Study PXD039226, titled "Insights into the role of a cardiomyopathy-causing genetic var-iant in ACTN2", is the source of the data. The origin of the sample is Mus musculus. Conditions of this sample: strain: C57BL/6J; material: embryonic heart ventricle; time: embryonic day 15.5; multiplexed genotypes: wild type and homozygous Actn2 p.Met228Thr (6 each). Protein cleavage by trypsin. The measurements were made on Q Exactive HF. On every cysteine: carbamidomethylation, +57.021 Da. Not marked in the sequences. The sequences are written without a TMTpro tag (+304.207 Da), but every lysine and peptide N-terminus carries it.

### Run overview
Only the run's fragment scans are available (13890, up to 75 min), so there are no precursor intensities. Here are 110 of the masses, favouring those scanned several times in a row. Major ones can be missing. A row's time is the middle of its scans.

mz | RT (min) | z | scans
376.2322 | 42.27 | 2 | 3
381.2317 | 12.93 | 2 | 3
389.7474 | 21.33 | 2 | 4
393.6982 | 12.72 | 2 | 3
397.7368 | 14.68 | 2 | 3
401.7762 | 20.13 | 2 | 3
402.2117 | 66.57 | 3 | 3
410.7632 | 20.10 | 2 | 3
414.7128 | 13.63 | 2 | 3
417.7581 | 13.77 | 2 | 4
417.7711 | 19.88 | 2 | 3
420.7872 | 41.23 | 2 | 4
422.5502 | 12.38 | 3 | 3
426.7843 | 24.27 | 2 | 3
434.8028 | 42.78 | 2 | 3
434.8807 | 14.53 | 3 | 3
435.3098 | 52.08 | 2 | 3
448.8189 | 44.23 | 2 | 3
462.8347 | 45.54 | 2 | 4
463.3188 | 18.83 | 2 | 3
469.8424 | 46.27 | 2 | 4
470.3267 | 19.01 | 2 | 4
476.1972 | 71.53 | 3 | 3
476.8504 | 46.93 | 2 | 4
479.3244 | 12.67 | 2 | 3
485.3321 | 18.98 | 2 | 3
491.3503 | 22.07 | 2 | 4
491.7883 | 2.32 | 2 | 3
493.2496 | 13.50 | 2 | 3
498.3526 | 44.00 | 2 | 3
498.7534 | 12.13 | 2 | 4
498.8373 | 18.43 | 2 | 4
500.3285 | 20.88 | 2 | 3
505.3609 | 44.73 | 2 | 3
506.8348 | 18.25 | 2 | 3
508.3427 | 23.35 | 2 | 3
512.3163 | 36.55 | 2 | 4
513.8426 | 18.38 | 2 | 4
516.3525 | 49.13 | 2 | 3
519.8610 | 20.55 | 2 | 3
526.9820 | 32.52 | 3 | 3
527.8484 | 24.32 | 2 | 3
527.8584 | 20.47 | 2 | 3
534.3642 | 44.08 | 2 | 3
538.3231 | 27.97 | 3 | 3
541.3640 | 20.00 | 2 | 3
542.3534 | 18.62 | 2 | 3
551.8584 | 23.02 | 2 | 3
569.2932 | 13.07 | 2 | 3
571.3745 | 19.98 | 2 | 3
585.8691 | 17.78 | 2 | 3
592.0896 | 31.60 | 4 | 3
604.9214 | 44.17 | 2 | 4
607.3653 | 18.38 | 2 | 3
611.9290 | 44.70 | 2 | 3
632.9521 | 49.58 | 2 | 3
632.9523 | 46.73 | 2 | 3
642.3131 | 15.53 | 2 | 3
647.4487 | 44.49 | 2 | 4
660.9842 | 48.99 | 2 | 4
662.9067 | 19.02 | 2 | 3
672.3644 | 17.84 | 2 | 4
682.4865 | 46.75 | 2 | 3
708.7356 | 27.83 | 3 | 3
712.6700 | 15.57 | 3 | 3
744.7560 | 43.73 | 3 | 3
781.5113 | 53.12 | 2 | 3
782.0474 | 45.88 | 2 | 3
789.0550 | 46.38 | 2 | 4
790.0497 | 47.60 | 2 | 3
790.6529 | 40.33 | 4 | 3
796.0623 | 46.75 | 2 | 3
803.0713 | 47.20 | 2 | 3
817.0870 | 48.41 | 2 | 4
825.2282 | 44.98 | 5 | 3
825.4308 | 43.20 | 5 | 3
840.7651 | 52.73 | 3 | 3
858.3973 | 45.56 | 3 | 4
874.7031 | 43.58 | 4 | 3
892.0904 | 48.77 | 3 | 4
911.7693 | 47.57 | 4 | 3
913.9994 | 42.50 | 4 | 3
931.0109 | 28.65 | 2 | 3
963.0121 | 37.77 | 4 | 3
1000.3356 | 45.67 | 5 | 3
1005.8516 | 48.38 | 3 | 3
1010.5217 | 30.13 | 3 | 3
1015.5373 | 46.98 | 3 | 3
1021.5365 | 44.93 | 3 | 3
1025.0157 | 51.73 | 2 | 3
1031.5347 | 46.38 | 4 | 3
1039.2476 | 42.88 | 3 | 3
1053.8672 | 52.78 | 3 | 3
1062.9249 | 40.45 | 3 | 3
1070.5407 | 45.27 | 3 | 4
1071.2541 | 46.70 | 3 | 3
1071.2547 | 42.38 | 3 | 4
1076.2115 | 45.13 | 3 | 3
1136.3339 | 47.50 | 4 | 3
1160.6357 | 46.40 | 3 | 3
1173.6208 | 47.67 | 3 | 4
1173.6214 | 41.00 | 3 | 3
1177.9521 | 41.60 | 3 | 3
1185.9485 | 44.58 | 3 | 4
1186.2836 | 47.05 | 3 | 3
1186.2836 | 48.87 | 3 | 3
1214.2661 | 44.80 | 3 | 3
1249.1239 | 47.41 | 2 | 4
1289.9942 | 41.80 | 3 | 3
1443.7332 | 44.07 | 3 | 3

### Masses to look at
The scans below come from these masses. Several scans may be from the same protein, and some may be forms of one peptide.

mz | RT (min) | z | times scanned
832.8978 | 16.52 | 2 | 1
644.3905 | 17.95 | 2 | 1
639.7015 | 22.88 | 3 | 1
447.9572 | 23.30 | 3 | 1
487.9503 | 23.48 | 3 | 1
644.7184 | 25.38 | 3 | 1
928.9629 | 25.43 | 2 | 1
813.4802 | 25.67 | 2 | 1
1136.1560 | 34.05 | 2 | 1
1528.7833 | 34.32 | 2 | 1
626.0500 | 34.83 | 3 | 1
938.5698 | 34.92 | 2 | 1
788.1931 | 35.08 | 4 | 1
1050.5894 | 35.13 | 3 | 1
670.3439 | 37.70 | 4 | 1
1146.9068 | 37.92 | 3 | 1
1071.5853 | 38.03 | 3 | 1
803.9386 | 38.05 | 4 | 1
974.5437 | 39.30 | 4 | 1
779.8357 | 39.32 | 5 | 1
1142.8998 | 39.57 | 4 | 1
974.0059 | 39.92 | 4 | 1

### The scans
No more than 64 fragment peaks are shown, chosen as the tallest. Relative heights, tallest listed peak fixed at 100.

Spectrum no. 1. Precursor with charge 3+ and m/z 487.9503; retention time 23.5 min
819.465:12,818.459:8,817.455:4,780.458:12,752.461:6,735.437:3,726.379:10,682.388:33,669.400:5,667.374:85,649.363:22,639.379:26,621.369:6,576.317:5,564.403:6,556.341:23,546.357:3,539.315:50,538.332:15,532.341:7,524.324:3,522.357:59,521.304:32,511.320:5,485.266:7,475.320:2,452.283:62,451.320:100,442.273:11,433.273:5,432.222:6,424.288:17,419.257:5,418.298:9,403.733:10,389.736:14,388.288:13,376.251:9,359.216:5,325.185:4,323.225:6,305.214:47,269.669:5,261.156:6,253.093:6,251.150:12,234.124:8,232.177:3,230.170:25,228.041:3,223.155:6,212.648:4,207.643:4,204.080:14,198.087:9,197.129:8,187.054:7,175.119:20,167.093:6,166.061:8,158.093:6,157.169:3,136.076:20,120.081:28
Candidates, best first: {"FSQICAK": 0.99}
From: ATP synthase F(1) complex subunit epsilon, mitochondrial (Atp5f1e, P56382)
Annotated peaks:
451.32: y1
667.37: b3
452.28: b1
522.36: y2
539.32: b2
305.21: whole tag
682.39: y3
521.30: b2-H2O
120.08: imm. F
639.38: a3
649.36: b3-H2O
424.29: a1
780.46: b4
752.46: a4
511.32: a2

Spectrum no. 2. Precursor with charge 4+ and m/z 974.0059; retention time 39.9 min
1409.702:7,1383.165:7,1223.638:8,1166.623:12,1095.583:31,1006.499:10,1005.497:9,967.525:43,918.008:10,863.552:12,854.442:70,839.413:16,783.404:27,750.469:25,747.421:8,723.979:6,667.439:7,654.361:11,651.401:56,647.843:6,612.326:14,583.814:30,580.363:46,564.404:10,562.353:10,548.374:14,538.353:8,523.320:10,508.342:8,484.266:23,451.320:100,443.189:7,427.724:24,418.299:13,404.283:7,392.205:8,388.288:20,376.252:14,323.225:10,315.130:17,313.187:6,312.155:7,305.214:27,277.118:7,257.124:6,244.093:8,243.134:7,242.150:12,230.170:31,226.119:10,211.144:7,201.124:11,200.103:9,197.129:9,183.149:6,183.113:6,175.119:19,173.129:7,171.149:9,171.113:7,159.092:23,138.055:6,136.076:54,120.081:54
Candidates, best first: {"AFMEALQAGADISMIGQFGVGFYSAYLVAEK": 0.99}
From: Heat shock protein HSP 90-beta (Hsp90ab1, P11499) (or a close relative)
Annotated peaks:
451.32: y1
854.44: b5
651.40: y3
136.08: imm. Y
120.08: imm. F
580.36: y2
967.53: b6
1095.58: b7
783.40: b4
305.21: whole tag
750.47: y4
315.13: internal AGAD
376.25: b1
863.55: y5
1166.62: b8
242.15: internal LQ
654.36: b3
201.12: internal IS
523.32: b2
562.35: y2-H2O
200.10: internal QA
1223.64: b9
244.09: internal GAD
171.11: internal IG
173.13: internal IS-CO
1409.70: b11
183.11: internal IS-H2O
257.12: internal QAG
313.19: internal ALQ

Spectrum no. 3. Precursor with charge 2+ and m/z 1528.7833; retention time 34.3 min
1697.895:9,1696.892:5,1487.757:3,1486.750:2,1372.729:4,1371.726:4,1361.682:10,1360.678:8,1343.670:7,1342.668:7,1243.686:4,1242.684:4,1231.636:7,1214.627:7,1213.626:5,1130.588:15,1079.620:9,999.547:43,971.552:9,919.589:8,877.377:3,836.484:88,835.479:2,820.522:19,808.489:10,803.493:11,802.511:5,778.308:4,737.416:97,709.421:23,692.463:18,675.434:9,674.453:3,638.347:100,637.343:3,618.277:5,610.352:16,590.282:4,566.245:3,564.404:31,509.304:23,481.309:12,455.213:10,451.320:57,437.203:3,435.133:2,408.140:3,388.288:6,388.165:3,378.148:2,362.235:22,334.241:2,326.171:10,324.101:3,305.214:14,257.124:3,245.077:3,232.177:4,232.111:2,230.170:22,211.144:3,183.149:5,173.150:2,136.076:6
Candidates, best first: {"GFEVVYMTEPIDEYCVQQLK": 0.99}
From: Heat shock protein HSP 90-beta (Hsp90ab1, P11499)
Annotated peaks:
638.35: b3
737.42: b4
836.48: b5
451.32: y1
999.55: b6
564.40: y2
509.30: b2
709.42: a4
362.24: b1
820.52: y4
692.46: y3
610.35: a3
1130.59: b7
305.21: whole tag
481.31: a2
803.49: y4-NH3
326.17: internal PID
455.21: internal EPID
808.49: a5
1361.68: b9 iso1
1697.90: y11 iso1
1079.62: y6
971.55: a6
675.43: y3-NH3
919.59: y5
1360.68: b9
1231.64: b8
1343.67: b9-H2O iso1
1342.67: b9-H2O
1214.63: b8-H2O iso1
136.08: imm. Y
1696.89: y11
1213.63: b8-H2O
618.28: internal PIDEY
183.15: internal PI-CO
802.51: y4-H2O
1243.69: y7 iso1
778.31: internal PIDEYC
1242.68: y7
1372.73: y8 iso1
1371.73: y8
674.45: y3-H2O
1487.76: y9 iso1
408.14: internal DEY
245.08: internal DE
324.10: internal YC
257.12: internal QQ
211.14: internal PI
388.17: internal CVQ
1486.75: y9
334.24: a1

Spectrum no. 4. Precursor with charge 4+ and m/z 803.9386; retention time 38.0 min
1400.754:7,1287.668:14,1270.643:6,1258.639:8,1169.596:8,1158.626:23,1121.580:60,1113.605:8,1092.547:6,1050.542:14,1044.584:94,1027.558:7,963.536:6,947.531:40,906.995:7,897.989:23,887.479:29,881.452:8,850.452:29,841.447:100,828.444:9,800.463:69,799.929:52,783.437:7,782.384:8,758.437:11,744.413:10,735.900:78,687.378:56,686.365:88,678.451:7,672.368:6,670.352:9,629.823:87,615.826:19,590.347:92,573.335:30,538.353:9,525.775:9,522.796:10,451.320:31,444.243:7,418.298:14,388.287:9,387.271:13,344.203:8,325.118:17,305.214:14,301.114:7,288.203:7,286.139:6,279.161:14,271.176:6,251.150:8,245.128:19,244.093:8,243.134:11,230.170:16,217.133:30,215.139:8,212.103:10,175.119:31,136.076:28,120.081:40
Candidates, best first: {"LGDPAEYAHLVQTIIENPFLNGEVIR": 0.99}
From: 3-hydroxyacyl-CoA dehydrogenase type-2 (Hsd17b10, O08756)
Annotated peaks:
841.45: b13-H2O²⁺
1044.58: y9
590.35: b3
686.37: b10²⁺
629.82: b9²⁺
735.90: b11²⁺
800.46: y7
1121.58: b8
687.38: y6
799.93: b12²⁺
947.53: y8
120.08: imm. F
175.12: y1
217.13: internal PF-CO
573.34: y5
887.48: b6
850.45: b13²⁺
136.08: imm. Y
1158.63: y10
897.99: b14-H2O²⁺
245.13: internal PF
418.30: b1
1287.67: y11
1050.54: b7
305.21: whole tag
387.27: y3
243.13: internal IE
758.44: b5
212.10: internal NP
522.80: y9²⁺
670.35: y6-NH3
1258.64: b9
215.14: internal TI
251.15: internal HL
244.09: internal EN
1027.56: y9-NH3
907.00: b14²⁺
301.11: internal NGE
783.44: y7-NH3
1400.75: y12
288.20: y2
271.18: y2-NH3
286.14: internal GEV
1270.64: y11-NH3
963.54: b15²⁺

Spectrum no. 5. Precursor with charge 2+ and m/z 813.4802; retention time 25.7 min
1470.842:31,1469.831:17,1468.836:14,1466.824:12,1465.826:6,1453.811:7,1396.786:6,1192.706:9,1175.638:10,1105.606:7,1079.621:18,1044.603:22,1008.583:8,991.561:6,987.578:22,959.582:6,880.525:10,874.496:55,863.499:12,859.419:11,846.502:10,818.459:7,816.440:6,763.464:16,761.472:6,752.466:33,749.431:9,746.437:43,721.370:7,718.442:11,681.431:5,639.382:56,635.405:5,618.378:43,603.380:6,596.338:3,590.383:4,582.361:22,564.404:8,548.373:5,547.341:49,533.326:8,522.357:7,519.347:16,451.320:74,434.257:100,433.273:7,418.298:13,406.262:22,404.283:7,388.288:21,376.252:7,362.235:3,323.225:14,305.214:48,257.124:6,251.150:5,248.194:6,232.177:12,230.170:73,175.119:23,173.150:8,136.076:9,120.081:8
Candidates, best first: {"EIAQQLGMK": 0.99}
From: NADH dehydrogenase [ubiquinone] 1 alpha subcomplex subunit 10, mitochondrial (Ndufa10, Q99LC3)
Annotated peaks:
434.26: b1
451.32: y1
639.38: y3
874.50: b5
547.34: b2
305.21: whole tag
746.44: b4
618.38: b3
752.47: y4
406.26: a1
1044.60: b7
582.36: y2
987.58: b6
1079.62: y7
519.35: a2
863.50: y5-NH3
718.44: a4
1175.64: b8
880.53: y5
846.50: a5
1192.71: y8
1008.58: y6
959.58: a6
991.56: y6-NH3
257.12: internal QQ
590.38: a3

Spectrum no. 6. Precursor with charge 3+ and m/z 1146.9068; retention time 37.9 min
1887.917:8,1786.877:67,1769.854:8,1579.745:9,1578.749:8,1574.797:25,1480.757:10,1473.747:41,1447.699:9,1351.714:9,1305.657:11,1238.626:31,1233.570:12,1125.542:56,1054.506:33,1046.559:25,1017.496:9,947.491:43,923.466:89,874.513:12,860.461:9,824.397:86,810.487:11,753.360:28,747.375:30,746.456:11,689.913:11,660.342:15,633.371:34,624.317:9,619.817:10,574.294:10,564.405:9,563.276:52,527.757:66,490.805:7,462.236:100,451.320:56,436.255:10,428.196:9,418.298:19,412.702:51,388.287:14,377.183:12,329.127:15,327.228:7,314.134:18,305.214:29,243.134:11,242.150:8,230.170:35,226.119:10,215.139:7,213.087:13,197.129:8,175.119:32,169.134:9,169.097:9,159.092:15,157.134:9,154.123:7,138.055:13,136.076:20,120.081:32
Candidates, best first: {"MGMEAVMALLEATPDTPACVVSLSGNQSVR": 0.99}
From: ATP-dependent 6-phosphofructokinase, liver type (Pfkl, P12382)
Annotated peaks:
923.47: b6
824.40: b5
1786.88: y17
1125.54: b8
947.49: y9
1473.75: y14
1054.51: b7
175.12: y1
1238.63: b9
747.38: y7
305.21: whole tag
753.36: b4
1046.56: y10
1574.80: y15
314.13: internal TPD
660.34: y6
329.13: internal PAC
213.09: internal PD
1305.66: y12
243.13: internal LE
436.26: b1
1480.76: b11
624.32: b3
1351.71: b10
860.46: y8
169.10: internal PA
428.20: internal PACV
1887.92: y18
1769.85: y17-NH3
215.14: internal LE-CO

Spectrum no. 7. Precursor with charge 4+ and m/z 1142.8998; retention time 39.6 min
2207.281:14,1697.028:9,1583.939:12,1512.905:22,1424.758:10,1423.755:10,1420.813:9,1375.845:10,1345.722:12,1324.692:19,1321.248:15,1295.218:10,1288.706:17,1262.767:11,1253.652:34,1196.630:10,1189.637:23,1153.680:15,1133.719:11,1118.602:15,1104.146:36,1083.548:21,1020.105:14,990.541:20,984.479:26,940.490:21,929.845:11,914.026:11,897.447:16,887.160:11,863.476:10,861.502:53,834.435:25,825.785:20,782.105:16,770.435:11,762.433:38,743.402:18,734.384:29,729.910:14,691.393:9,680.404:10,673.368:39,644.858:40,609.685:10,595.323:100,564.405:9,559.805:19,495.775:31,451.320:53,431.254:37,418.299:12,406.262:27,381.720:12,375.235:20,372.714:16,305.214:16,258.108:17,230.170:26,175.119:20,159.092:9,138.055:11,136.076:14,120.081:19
Candidates, best first: {"TPTSAVEQAVGISAIVVGFMVPAGWVLAHLESYKK": 0.99}
From: Cytochrome c oxidase subunit 8B, mitochondrial (Cox8b, P48772)
Annotated peaks:
861.50: b6
451.32: y1
762.43: b5
1104.15: y14²⁺
406.26: b1
1189.64: b9
1512.91: y7
990.54: b7
120.08: imm. F
1288.71: b10
305.21: whole tag
1118.60: b8
1153.68: y15²⁺
1321.25: y18²⁺
136.08: imm. Y
2207.28: y14
1020.11: y12²⁺
1583.94: y8
1345.72: b11
1262.77: y5
1133.72: y4
1375.85: y6
680.40: y12³⁺
691.39: b4
1697.03: y9
159.09: imm. W

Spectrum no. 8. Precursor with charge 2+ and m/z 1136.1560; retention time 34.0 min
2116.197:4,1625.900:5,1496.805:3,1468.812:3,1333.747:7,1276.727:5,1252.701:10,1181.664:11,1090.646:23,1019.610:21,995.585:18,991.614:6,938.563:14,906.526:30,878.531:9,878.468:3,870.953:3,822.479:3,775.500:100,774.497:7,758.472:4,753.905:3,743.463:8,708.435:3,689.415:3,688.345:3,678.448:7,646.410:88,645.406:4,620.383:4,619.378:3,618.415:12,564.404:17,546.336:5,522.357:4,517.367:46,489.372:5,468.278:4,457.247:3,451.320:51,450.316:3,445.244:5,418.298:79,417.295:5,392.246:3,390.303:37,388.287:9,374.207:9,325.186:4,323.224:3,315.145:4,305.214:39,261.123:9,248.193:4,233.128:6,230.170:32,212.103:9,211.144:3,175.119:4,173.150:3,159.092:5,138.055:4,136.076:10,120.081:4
Candidates, best first: {"IVEPYIAWGYPNLK": 0.99}
From: Large ribosomal subunit protein uL30 (Rpl7, P14148)
Annotated peaks:
775.50: y4
646.41: b3
418.30: b1
451.32: y1
517.37: b2
305.21: whole tag
390.30: a1
906.53: b5
1090.65: b7
1019.61: b6
995.59: y6
564.40: y2
938.56: y5
618.42: a3
1181.66: y7
1252.70: y8
136.08: imm. Y
878.53: a5
261.12: internal PY
374.21: internal PYI
212.10: internal PN
743.46: b4
678.45: y3
1333.75: b9
233.13: internal PY-CO
991.61: a6
159.09: imm. W
445.24: internal PYIA
1276.73: b8
1625.90: y11
489.37: a2
758.47: y4-NH3
315.15: internal AWG
325.19: internal PNL
688.35: internal PYIAWG
1468.81: a10
1496.81: b10

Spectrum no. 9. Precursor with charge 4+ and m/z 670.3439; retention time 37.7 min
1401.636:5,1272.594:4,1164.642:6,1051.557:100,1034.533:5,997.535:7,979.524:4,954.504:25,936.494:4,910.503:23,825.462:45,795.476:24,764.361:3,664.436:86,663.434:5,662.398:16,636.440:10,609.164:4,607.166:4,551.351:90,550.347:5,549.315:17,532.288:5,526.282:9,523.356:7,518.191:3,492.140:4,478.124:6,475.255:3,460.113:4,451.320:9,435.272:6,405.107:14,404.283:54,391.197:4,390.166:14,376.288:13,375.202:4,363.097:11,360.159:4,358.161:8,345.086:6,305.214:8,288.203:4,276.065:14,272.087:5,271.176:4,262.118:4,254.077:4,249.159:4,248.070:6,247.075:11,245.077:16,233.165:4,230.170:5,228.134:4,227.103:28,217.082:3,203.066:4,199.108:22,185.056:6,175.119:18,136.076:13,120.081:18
Candidates, best first: {"VFIMDSCDELIPEYLNFIR": 0.99}
From: Heat shock protein HSP 90-beta (Hsp90ab1, P11499)
Annotated peaks:
1051.56: y8
551.35: b2
664.44: b3
404.28: b1
825.46: y6
227.10: internal PE
954.50: y7
795.48: b4
910.50: b5
199.11: internal PE-CO
120.08: imm. F
175.12: y1
549.32: y4
245.08: internal DE
662.40: y5
405.11: internal CDE
390.17: internal PEY
276.07: internal CD
136.08: imm. Y
376.29: a1
247.08: internal MD
363.10: internal DSC
636.44: a3
526.28: y8²⁺
305.21: whole tag
358.16: internal DEL
997.54: b6
523.36: a2
248.07: internal SC
1164.64: y9
185.06: internal DS-H2O
345.09: internal DSC-H2O
478.12: internal DSCD
435.27: y3
532.29: y4-NH3
1401.64: b9
1034.53: y8-NH3
1272.59: b8
391.20: internal YLN
228.13: internal LN
203.07: internal DS
979.52: b6-H2O
492.14: internal SCDE
375.20: internal LNF
936.49: y7-H2O
271.18: y2-NH3
360.16: internal IMD
262.12: internal NF
288.20: y2
764.36: internal PEYLNF
217.08: internal DE-CO
518.19: internal CDEL

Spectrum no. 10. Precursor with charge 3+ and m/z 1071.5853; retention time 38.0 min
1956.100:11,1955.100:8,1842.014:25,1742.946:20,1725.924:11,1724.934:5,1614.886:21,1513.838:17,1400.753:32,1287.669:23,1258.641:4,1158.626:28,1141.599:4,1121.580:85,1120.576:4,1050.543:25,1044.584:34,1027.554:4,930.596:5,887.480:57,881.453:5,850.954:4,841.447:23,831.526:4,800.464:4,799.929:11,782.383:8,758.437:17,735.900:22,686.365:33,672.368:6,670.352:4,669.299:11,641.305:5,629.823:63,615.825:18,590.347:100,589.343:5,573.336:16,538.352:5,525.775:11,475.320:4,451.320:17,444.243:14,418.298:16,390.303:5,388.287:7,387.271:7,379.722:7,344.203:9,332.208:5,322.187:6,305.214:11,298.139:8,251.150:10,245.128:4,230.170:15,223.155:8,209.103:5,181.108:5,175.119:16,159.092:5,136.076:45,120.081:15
The same neutral mass as scan 4, at another charge and at about the same time. The peaks in common include scan 4's y1, y3, y5, y7, y9, y10, y11 and y12.
Candidates, best first: {"LGDPAEYAHLVQTIIENPFLNGEVIR": 0.90}
From: 3-hydroxyacyl-CoA dehydrogenase type-2 (Hsd17b10, O08756)
Annotated peaks:
590.35: b3
1121.58: b8
629.82: b9²⁺
887.48: b6
136.08: imm. Y
1044.58: y9
686.37: b10²⁺
1400.75: y12
1158.63: y10
1050.54: b7
1842.01: y16
841.45: b13-H2O²⁺
1287.67: y11
735.90: b11²⁺
1614.89: y14
1742.95: y15
758.44: b5
1513.84: y13
175.12: y1
418.30: b1
573.34: y5
120.08: imm. F
1956.10: y17 iso1
305.21: whole tag
1725.92: y15-NH3
669.30: internal PAEYAH
799.93: b12²⁺
251.15: internal HL
1955.10: y17
223.16: internal HL-CO
298.14: internal PAE
387.27: y3
322.19: internal AHL
181.11: internal AH-CO
209.10: internal AH
390.30: a1
1724.93: y15-H2O
670.35: y6-NH3
800.46: y7
1258.64: b9
245.13: internal PF
475.32: b2
1141.60: y10-NH3
1027.55: y9-NH3

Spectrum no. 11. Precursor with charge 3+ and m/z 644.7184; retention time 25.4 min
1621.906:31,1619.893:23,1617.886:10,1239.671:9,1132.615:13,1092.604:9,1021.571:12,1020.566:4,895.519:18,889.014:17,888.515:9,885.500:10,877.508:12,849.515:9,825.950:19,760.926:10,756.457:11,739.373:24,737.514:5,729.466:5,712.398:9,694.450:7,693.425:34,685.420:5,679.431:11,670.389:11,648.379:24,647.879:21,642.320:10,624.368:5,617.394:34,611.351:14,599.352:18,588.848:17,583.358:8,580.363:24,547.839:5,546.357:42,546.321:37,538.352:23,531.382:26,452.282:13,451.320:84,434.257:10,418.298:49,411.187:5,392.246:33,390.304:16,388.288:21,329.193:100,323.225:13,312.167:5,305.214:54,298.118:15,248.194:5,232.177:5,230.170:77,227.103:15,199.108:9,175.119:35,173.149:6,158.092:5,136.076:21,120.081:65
Candidates, best first: {"KFYEAFSK": 0.99}
From: Heat shock protein HSP 90-beta (Hsp90ab1, P11499)
Annotated peaks:
451.32: y1
120.08: imm. F
305.21: whole tag
538.35: y2
136.08: imm. Y
588.85: b4²⁺
756.46: y4
885.50: y5
737.51: b1
624.37: b5²⁺
685.42: y3

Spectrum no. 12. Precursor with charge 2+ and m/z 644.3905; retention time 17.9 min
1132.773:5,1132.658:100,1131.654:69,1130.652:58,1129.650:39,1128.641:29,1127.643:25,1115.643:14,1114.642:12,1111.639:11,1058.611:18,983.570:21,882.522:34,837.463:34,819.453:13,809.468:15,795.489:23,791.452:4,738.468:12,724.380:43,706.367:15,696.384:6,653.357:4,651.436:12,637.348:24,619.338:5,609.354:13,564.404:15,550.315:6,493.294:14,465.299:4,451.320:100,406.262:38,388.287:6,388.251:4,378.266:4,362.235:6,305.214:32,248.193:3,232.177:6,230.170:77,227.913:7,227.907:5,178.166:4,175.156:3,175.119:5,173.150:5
Candidates, best first: {"TSGSSIK": 0.99}
From: ATP synthase F(1) complex subunit epsilon, mitochondrial (Atp5f1e, P56382)
Annotated peaks:
451.32: y1
724.38: b5
406.26: b1
837.46: b6
882.52: y6
305.21: whole tag
637.35: b4
795.49: y5
809.47: a6
564.40: y2
706.37: b5-H2O
493.29: b2
819.45: b6-H2O
609.35: a4
651.44: y3
738.47: y4
550.32: b3
696.38: a5
619.34: b4-H2O
378.27: a1
465.30: a2

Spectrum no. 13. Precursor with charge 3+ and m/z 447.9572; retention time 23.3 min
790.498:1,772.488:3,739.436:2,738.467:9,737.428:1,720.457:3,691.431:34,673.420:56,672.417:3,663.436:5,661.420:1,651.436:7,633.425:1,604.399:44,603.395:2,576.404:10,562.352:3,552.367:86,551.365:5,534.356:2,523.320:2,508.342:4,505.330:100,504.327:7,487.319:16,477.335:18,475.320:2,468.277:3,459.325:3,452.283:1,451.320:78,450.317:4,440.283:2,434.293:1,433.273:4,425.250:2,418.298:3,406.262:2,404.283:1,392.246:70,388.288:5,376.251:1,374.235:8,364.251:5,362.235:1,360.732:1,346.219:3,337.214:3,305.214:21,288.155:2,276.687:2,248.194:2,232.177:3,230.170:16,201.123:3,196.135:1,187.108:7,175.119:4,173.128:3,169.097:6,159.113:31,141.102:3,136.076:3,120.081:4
Candidates, best first: {"SLVSVTK": 0.99}
From: Heat shock protein HSP 90-beta (Hsp90ab1, P11499)
Annotated peaks:
505.33: b2
552.37: y2
451.32: y1
392.25: b1
673.42: b4-H2O
604.40: b3
691.43: b4
159.11: internal VS-CO
305.21: whole tag
477.34: a2
487.32: b2-H2O
576.40: a3
738.47: y4
651.44: y3
187.11: internal VS
169.10: internal VS-H2O
364.25: a1
663.44: a4
173.13: internal VT-CO
720.46: y4-H2O
772.49: b5-H2O
201.12: internal VT
276.69: y2²⁺
534.36: y2-H2O
288.16: internal SVT
360.73: y4-H2O²⁺
790.50: b5
434.29: y1-NH3
633.43: y3-H2O

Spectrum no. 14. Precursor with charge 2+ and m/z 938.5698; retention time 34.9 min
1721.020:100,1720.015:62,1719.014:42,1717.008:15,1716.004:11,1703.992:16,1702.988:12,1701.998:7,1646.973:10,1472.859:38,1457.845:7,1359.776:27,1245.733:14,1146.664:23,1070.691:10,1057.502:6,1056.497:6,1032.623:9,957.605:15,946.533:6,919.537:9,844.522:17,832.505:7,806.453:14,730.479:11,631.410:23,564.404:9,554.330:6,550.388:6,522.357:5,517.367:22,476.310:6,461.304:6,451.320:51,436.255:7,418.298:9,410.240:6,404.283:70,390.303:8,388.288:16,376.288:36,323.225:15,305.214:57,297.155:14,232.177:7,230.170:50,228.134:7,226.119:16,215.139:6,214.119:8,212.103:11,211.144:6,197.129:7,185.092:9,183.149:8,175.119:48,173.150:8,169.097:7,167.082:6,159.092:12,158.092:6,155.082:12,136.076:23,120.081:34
Candidates, best first: {"VINVNLIGTFNVIR": 0.99}
From: 3-hydroxyacyl-CoA dehydrogenase type-2 (Hsd17b10, O08756)
Annotated peaks:
404.28: b1
305.21: whole tag
175.12: y1
1472.86: y13
376.29: a1
120.08: imm. F
1359.78: y12
1146.66: y10
631.41: b3
517.37: b2
844.52: b5
957.61: b6
1245.73: y11
806.45: y7
730.48: b4
1070.69: b7
1032.62: y9
919.54: y8
158.09: y1-NH3

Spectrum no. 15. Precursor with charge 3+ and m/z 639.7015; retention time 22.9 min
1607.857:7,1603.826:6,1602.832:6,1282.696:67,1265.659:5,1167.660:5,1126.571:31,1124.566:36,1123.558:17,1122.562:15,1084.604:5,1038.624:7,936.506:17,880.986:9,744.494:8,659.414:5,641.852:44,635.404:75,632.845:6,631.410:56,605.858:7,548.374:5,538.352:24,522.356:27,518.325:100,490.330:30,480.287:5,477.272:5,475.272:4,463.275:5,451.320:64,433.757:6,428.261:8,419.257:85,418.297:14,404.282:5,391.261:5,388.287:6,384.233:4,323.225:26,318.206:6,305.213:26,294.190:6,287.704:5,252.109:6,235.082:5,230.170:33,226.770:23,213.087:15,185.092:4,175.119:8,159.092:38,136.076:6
Candidates, best first: {"IRYESLTDPSK": 0.99}
From: Heat shock protein HSP 90-beta (Hsp90ab1, P11499) (or a close relative)
Annotated peaks:
635.40: y3
1282.70: b8
451.32: y1
641.85: b8²⁺
305.21: whole tag
538.35: y2
936.51: b5-NH3
418.30: b1
632.85: b8-H2O²⁺
136.08: imm. Y
318.21: y3²⁺
433.76: b4²⁺
477.27: b5²⁺
1265.66: b8-NH3
1167.66: b7
287.70: b2²⁺

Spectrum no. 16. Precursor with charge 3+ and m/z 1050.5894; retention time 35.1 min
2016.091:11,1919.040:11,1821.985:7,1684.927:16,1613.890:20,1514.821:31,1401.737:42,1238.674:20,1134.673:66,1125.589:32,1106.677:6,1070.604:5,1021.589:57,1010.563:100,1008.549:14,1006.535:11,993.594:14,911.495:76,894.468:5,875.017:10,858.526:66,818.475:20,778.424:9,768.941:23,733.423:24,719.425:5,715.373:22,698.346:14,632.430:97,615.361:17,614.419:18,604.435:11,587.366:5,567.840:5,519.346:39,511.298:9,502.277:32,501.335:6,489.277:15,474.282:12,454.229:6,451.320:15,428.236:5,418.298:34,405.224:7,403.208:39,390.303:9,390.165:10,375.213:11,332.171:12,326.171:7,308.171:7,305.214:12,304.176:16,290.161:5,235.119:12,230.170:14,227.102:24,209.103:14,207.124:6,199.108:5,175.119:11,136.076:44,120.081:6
Candidates, best first: {"LTLPEYLPPHAVIYIDVPVPEVQSR": 0.99}
From: NADH dehydrogenase [ubiquinone] 1 alpha subcomplex subunit 10, mitochondrial (Ndufa10, Q99LC3)
Annotated peaks:
1010.56: y9
632.43: b3
911.50: y8
858.53: b5
1134.67: b7
1021.59: b6
136.08: imm. Y
1401.74: y12
519.35: b2
403.21: internal PPHA
418.30: b1
502.28: internal PPHAV
1125.59: y10
1514.82: y13
733.42: b10²⁺
227.10: internal PE
768.94: b11²⁺
715.37: y6
818.48: b12²⁺
1613.89: y14
1238.67: y11
614.42: b3-H2O
615.36: internal PPHAVI
1684.93: y15
489.28: y4
993.59: a6
1008.55: y18²⁺
698.35: y6-NH3
209.10: internal HA
332.17: internal PPH
305.21: whole tag
235.12: internal PH
1919.04: y17
175.12: y1
2016.09: y18
604.44: a3
875.02: b13²⁺
390.17: internal PEY
390.30: a1
326.17: internal VPE
405.22: internal PHAV
308.17: internal HAV
1821.99: y16
501.34: b2-H2O
454.23: internal PEVQ
207.12: internal PH-CO
1106.68: a7
199.11: internal PE-CO
894.47: y8-NH3
1070.60: b16²⁺

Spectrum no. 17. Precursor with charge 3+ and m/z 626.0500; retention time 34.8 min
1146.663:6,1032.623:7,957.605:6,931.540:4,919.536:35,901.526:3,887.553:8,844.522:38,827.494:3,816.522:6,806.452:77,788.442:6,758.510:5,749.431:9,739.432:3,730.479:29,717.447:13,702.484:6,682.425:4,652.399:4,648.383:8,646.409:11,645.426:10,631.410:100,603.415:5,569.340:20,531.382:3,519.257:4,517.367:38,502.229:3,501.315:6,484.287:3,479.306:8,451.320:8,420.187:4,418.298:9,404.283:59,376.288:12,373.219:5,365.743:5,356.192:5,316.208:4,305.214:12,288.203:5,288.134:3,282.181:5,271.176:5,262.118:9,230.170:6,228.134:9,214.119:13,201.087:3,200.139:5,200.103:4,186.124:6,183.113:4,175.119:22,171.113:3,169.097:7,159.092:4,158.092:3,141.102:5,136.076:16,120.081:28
The same neutral mass as scan 14, in a different charge state and at about the same time. Recurring here: scan 14's b4, b5, b6, y1, y7, y8, y9 and y10.
Candidates, best first: {"VINVNLIGTFNVIR": 0.99}
From: 3-hydroxyacyl-CoA dehydrogenase type-2 (Hsd17b10, O08756)
Annotated peaks:
631.41: b3
806.45: y7
404.28: b1
844.52: b5
517.37: b2
919.54: y8
730.48: b4
120.08: imm. F
175.12: y1
214.12: internal NV
376.29: a1
305.21: whole tag
228.13: internal IN
749.43: y6
262.12: internal FN
648.38: y5
1032.62: y9
702.48: a4
788.44: y7-H2O
816.52: a5
501.32: y4
957.61: b6
1146.66: y10
186.12: internal NV-CO
200.14: internal IN-CO
288.20: y2
271.18: y2-NH3
603.42: a3
420.19: internal GTFN
901.53: y8-H2O
484.29: y4-NH3
158.09: y1-NH3
171.11: internal IG
827.49: b5-NH3
Likely also present: LLDAVDTYIPVPTR (3+), giving y3 373.22, b2 531.38, y5 569.34, b3 646.41, y6 682.43, b4 717.45, b6 931.54

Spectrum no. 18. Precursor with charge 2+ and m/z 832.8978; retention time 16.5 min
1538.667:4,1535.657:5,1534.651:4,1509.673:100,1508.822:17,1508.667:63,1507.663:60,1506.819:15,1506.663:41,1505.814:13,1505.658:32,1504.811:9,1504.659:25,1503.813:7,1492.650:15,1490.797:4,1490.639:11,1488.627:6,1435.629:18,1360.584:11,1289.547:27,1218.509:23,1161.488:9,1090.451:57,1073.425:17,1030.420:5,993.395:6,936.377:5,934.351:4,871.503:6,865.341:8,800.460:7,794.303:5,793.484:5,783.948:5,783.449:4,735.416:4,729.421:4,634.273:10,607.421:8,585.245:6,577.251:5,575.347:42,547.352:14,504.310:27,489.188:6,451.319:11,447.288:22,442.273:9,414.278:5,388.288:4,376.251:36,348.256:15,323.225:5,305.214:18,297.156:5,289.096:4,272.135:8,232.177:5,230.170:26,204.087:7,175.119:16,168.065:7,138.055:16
Candidates, best first: {"AAGAPGAACGAGCNR": 0.99}
From: Protein phosphatase 1 regulatory subunit (Ppp1r3d, A2AJW4)
Annotated peaks:
1090.45: y11
575.35: b4
376.25: b1
1289.55: y14
504.31: b3
1218.51: y13
447.29: b2
305.21: whole tag
1073.43: y11-NH3
175.12: y1
348.26: a1
547.35: a4
634.27: y6
1161.49: y12
865.34: y8
272.14: y2-NH3
800.46: b7
871.50: b8
993.40: y10
489.19: y4-NH3
297.16: internal AGAP
794.30: y7
577.25: y5
936.38: y9
289.10: internal ACG
729.42: b6

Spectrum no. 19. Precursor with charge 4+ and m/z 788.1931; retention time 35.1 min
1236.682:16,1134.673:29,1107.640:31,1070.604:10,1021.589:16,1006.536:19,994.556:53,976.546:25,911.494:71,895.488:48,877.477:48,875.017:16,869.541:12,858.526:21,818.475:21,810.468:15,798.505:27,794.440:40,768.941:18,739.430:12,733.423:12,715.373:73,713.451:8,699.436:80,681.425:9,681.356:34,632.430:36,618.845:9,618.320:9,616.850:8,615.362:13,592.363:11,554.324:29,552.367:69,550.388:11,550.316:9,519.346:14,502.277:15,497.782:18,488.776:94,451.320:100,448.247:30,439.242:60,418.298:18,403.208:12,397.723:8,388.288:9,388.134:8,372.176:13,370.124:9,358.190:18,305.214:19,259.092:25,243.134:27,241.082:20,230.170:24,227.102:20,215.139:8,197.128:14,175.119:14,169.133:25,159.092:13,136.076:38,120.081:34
The same neutral mass as scan 16, at another charge and at about the same time. Recurring here: scan 16's b10²⁺, b11²⁺, b12²⁺, b13²⁺, b16²⁺, y1, y6 and y8.
Candidates, best first: {"LTLPEYLPPHAVIYIDVPVPEVQSR": 0.99}
From: NADH dehydrogenase [ubiquinone] 1 alpha subcomplex subunit 10, mitochondrial (Ndufa10, Q99LC3)
Annotated peaks:
715.37: y6
911.49: y8
136.08: imm. Y
632.43: b3
1134.67: b7
858.53: b5
818.48: b12²⁺
305.21: whole tag
358.19: y6²⁺
768.94: b11²⁺
418.30: b1
1021.59: b6
875.02: b13²⁺
502.28: internal PPHAV
519.35: b2
175.12: y1
615.36: internal PPHAVI
403.21: internal PPHA
733.42: b10²⁺
1070.60: b16²⁺
618.32: y5

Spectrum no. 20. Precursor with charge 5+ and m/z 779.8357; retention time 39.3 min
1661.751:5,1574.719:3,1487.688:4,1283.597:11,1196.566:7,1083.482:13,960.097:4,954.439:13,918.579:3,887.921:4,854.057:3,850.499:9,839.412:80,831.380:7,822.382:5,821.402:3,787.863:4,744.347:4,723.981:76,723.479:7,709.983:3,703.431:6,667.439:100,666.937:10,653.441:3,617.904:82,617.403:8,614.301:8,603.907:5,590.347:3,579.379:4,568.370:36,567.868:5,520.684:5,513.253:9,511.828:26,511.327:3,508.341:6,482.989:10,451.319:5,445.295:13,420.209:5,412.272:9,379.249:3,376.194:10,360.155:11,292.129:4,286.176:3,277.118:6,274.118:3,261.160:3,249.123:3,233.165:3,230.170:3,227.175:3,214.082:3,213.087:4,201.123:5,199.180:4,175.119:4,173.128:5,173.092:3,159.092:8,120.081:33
Candidates, best first: {"AVKDLVVLLFETALLSSGFSLEDPQTHSNR": 0.99}
From: Heat shock protein HSP 90-beta (Hsp90ab1, P11499)
Annotated peaks:
667.44: b7²⁺
617.90: b6²⁺
839.41: y7
723.98: b8²⁺
568.37: b5²⁺
120.08: imm. F
511.83: b4²⁺
954.44: y8
1083.48: y9
1283.60: y11
376.19: y3
513.25: y4
614.30: y5
831.38: y15²⁺
1196.57: y10
277.12: internal FE
822.38: y7-NH3
420.21: y7²⁺
201.12: internal LS
173.13: internal LS-CO
1661.75: y15
213.09: internal DP
292.13: internal SGF
787.86: y14²⁺
887.92: y16²⁺
175.12: y1
199.18: internal LL-CO
1487.69: y13
744.35: y13²⁺
960.10: b12-H2O²⁺
233.17: internal LF-CO
173.09: internal TA
821.40: y7-H2O
854.06: b10²⁺
918.58: b11²⁺
286.18: internal TAL
261.16: internal LF
249.12: internal FE-CO
227.18: internal LL
1574.72: y14
274.12: internal SGF-H2O

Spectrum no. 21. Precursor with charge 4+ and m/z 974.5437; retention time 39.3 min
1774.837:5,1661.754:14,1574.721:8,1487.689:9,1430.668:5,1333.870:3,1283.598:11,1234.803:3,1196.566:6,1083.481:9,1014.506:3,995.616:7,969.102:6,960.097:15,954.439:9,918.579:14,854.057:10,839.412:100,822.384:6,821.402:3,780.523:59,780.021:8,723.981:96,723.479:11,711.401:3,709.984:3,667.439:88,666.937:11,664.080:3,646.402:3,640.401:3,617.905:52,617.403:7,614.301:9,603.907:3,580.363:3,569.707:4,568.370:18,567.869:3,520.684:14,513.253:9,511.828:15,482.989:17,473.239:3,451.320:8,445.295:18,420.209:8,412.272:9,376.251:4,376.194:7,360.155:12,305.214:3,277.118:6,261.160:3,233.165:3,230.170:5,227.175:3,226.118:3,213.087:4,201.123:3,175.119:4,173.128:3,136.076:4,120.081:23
The same neutral mass as scan 20, at another charge and at about the same time. Shared peaks include that scan's y7²⁺, y8, y9, y10, y11, y13, y14 and y15.
Candidates, best first: {"AVKDLVVLLFETALLSSGFSLEDPQTHSNR": 0.99}
From: Heat shock protein HSP 90-beta (Hsp90ab1, P11499)
Annotated peaks:
839.41: y7
723.98: b8²⁺
667.44: b7²⁺
780.52: b9²⁺
617.91: b6²⁺
120.08: imm. F
568.37: b5²⁺
511.83: b4²⁺
960.10: b12-H2O²⁺
1661.75: y15
918.58: b11²⁺
1283.60: y11
854.06: b10²⁺
954.44: y8
1487.69: y13
513.25: y4
614.30: y5
1083.48: y9
1574.72: y14
420.21: y7²⁺
376.19: y3
995.62: b13-H2O²⁺
822.38: y7-NH3
277.12: internal FE
969.10: b12²⁺
1196.57: y10
1774.84: y16
1430.67: y12
175.12: y1
213.09: internal DP
376.25: b1
821.40: y7-H2O
261.16: internal LF
305.21: whole tag
201.12: internal LS
1333.87: b7
227.18: internal LL
226.12: internal PQ
1234.80: b6
233.17: internal LF-CO
173.13: internal LS-CO

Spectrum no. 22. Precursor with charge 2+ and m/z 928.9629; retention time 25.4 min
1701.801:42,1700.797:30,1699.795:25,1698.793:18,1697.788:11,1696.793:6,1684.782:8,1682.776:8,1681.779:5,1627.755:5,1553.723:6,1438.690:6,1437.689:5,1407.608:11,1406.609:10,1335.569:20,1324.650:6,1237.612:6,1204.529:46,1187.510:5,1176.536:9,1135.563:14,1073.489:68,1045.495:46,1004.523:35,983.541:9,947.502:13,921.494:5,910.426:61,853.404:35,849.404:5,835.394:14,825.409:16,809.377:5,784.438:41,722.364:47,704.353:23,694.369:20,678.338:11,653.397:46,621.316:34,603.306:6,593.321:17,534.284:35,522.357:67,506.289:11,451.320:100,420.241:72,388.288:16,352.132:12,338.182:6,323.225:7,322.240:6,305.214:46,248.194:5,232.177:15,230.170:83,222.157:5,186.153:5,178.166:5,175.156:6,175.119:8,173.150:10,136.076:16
Candidates, best first: {"DNSTMGYMMAK": 0.99}
From: Heat shock protein HSP 90-beta (Hsp90ab1, P11499)
Annotated peaks:
451.32: y1
420.24: b1
1073.49: b7
522.36: y2
910.43: b6
722.36: b4
653.40: y3
1204.53: b8
305.21: whole tag
1045.50: a7
784.44: y4
534.28: b2
853.40: b5
1004.52: y6
621.32: b3
704.35: b4-H2O
694.37: a4
1335.57: b9
593.32: a3
136.08: imm. Y
825.41: a5
1135.56: y7
835.39: b5-H2O
947.50: y5
352.13: internal MGY
1407.61: b10 iso1
506.29: a2
1406.61: b10
1176.54: a8
603.31: b3-H2O
1438.69: y10 iso1
1437.69: y10
1187.51: b8-NH3

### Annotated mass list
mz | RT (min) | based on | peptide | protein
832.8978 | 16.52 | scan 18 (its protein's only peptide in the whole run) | AAGAPGAACGAGCNR | Ppp1r3d (rests on one peptide)
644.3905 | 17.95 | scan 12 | TSGSSIK | Atp5f1e
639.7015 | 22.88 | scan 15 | IRYESLTDPSK | Hsp90ab1 (or a close relative)
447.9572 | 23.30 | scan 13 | SLVSVTK | Hsp90ab1
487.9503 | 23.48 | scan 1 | FSQICAK | Atp5f1e
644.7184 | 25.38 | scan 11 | KFYEAFSK | Hsp90ab1
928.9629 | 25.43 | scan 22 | DNSTMGYMMAK | Hsp90ab1
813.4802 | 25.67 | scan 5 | EIAQQLGMK | Ndufa10
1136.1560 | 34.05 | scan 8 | IVEPYIAWGYPNLK | Rpl7
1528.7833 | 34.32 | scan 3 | GFEVVYMTEPIDEYCVQQLK | Hsp90ab1
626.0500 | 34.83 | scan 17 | VINVNLIGTFNVIR | Hsd17b10
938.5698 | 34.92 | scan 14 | VINVNLIGTFNVIR | Hsd17b10
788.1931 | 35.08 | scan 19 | LTLPEYLPPHAVIYIDVPVPEVQSR | Ndufa10
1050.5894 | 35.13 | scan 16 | LTLPEYLPPHAVIYIDVPVPEVQSR | Ndufa10
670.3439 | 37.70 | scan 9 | VFIMDSCDELIPEYLNFIR | Hsp90ab1
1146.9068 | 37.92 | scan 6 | MGMEAVMALLEATPDTPACVVSLSGNQSVR | Pfkl
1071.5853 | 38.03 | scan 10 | LGDPAEYAHLVQTIIENPFLNGEVIR | Hsd17b10
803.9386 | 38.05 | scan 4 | LGDPAEYAHLVQTIIENPFLNGEVIR | Hsd17b10
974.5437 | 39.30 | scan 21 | AVKDLVVLLFETALLSSGFSLEDPQTHSNR | Hsp90ab1
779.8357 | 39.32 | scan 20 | AVKDLVVLLFETALLSSGFSLEDPQTHSNR | Hsp90ab1
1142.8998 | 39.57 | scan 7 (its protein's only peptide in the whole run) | TPTSAVEQAVGISAIVVGFMVPAGWVLAHLESYKK | Cox8b (rests on one peptide)
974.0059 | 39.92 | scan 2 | AFMEALQAGADISMIGQFGVGFYSAYLVAEK | Hsp90ab1 (or a close relative)

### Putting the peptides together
- Scans 1 and 12: 2 peptides of ATP synthase F(1) complex subunit epsilon, mitochondrial (Atp5f1e, P56382). These scans cover residues 15-21 and 38-44 of its 52 residues.
- Scans 2, 3, 9, 11, 13, 15, 20, 21 and 22: 8 peptides of Heat shock protein HSP 90-beta (Hsp90ab1, P11499). These scans cover residues 54-64, 112-142, 360-378, 428-435, 507-526, 532-538, 613-623 and 650-679 of its 724 residues. 2 of the peptides could also come from a close relative.
- Scans 4, 10, 14 and 17: 2 peptides of 3-hydroxyacyl-CoA dehydrogenase type-2 (Hsd17b10, O08756). These scans cover residues 117-130 and 227-252 of its 261 residues.
- Scans 5, 16 and 19: 2 peptides of NADH dehydrogenase [ubiquinone] 1 alpha subcomplex subunit 10, mitochondrial (Ndufa10, Q99LC3). These scans cover residues 76-84 and 193-217 of its 355 residues.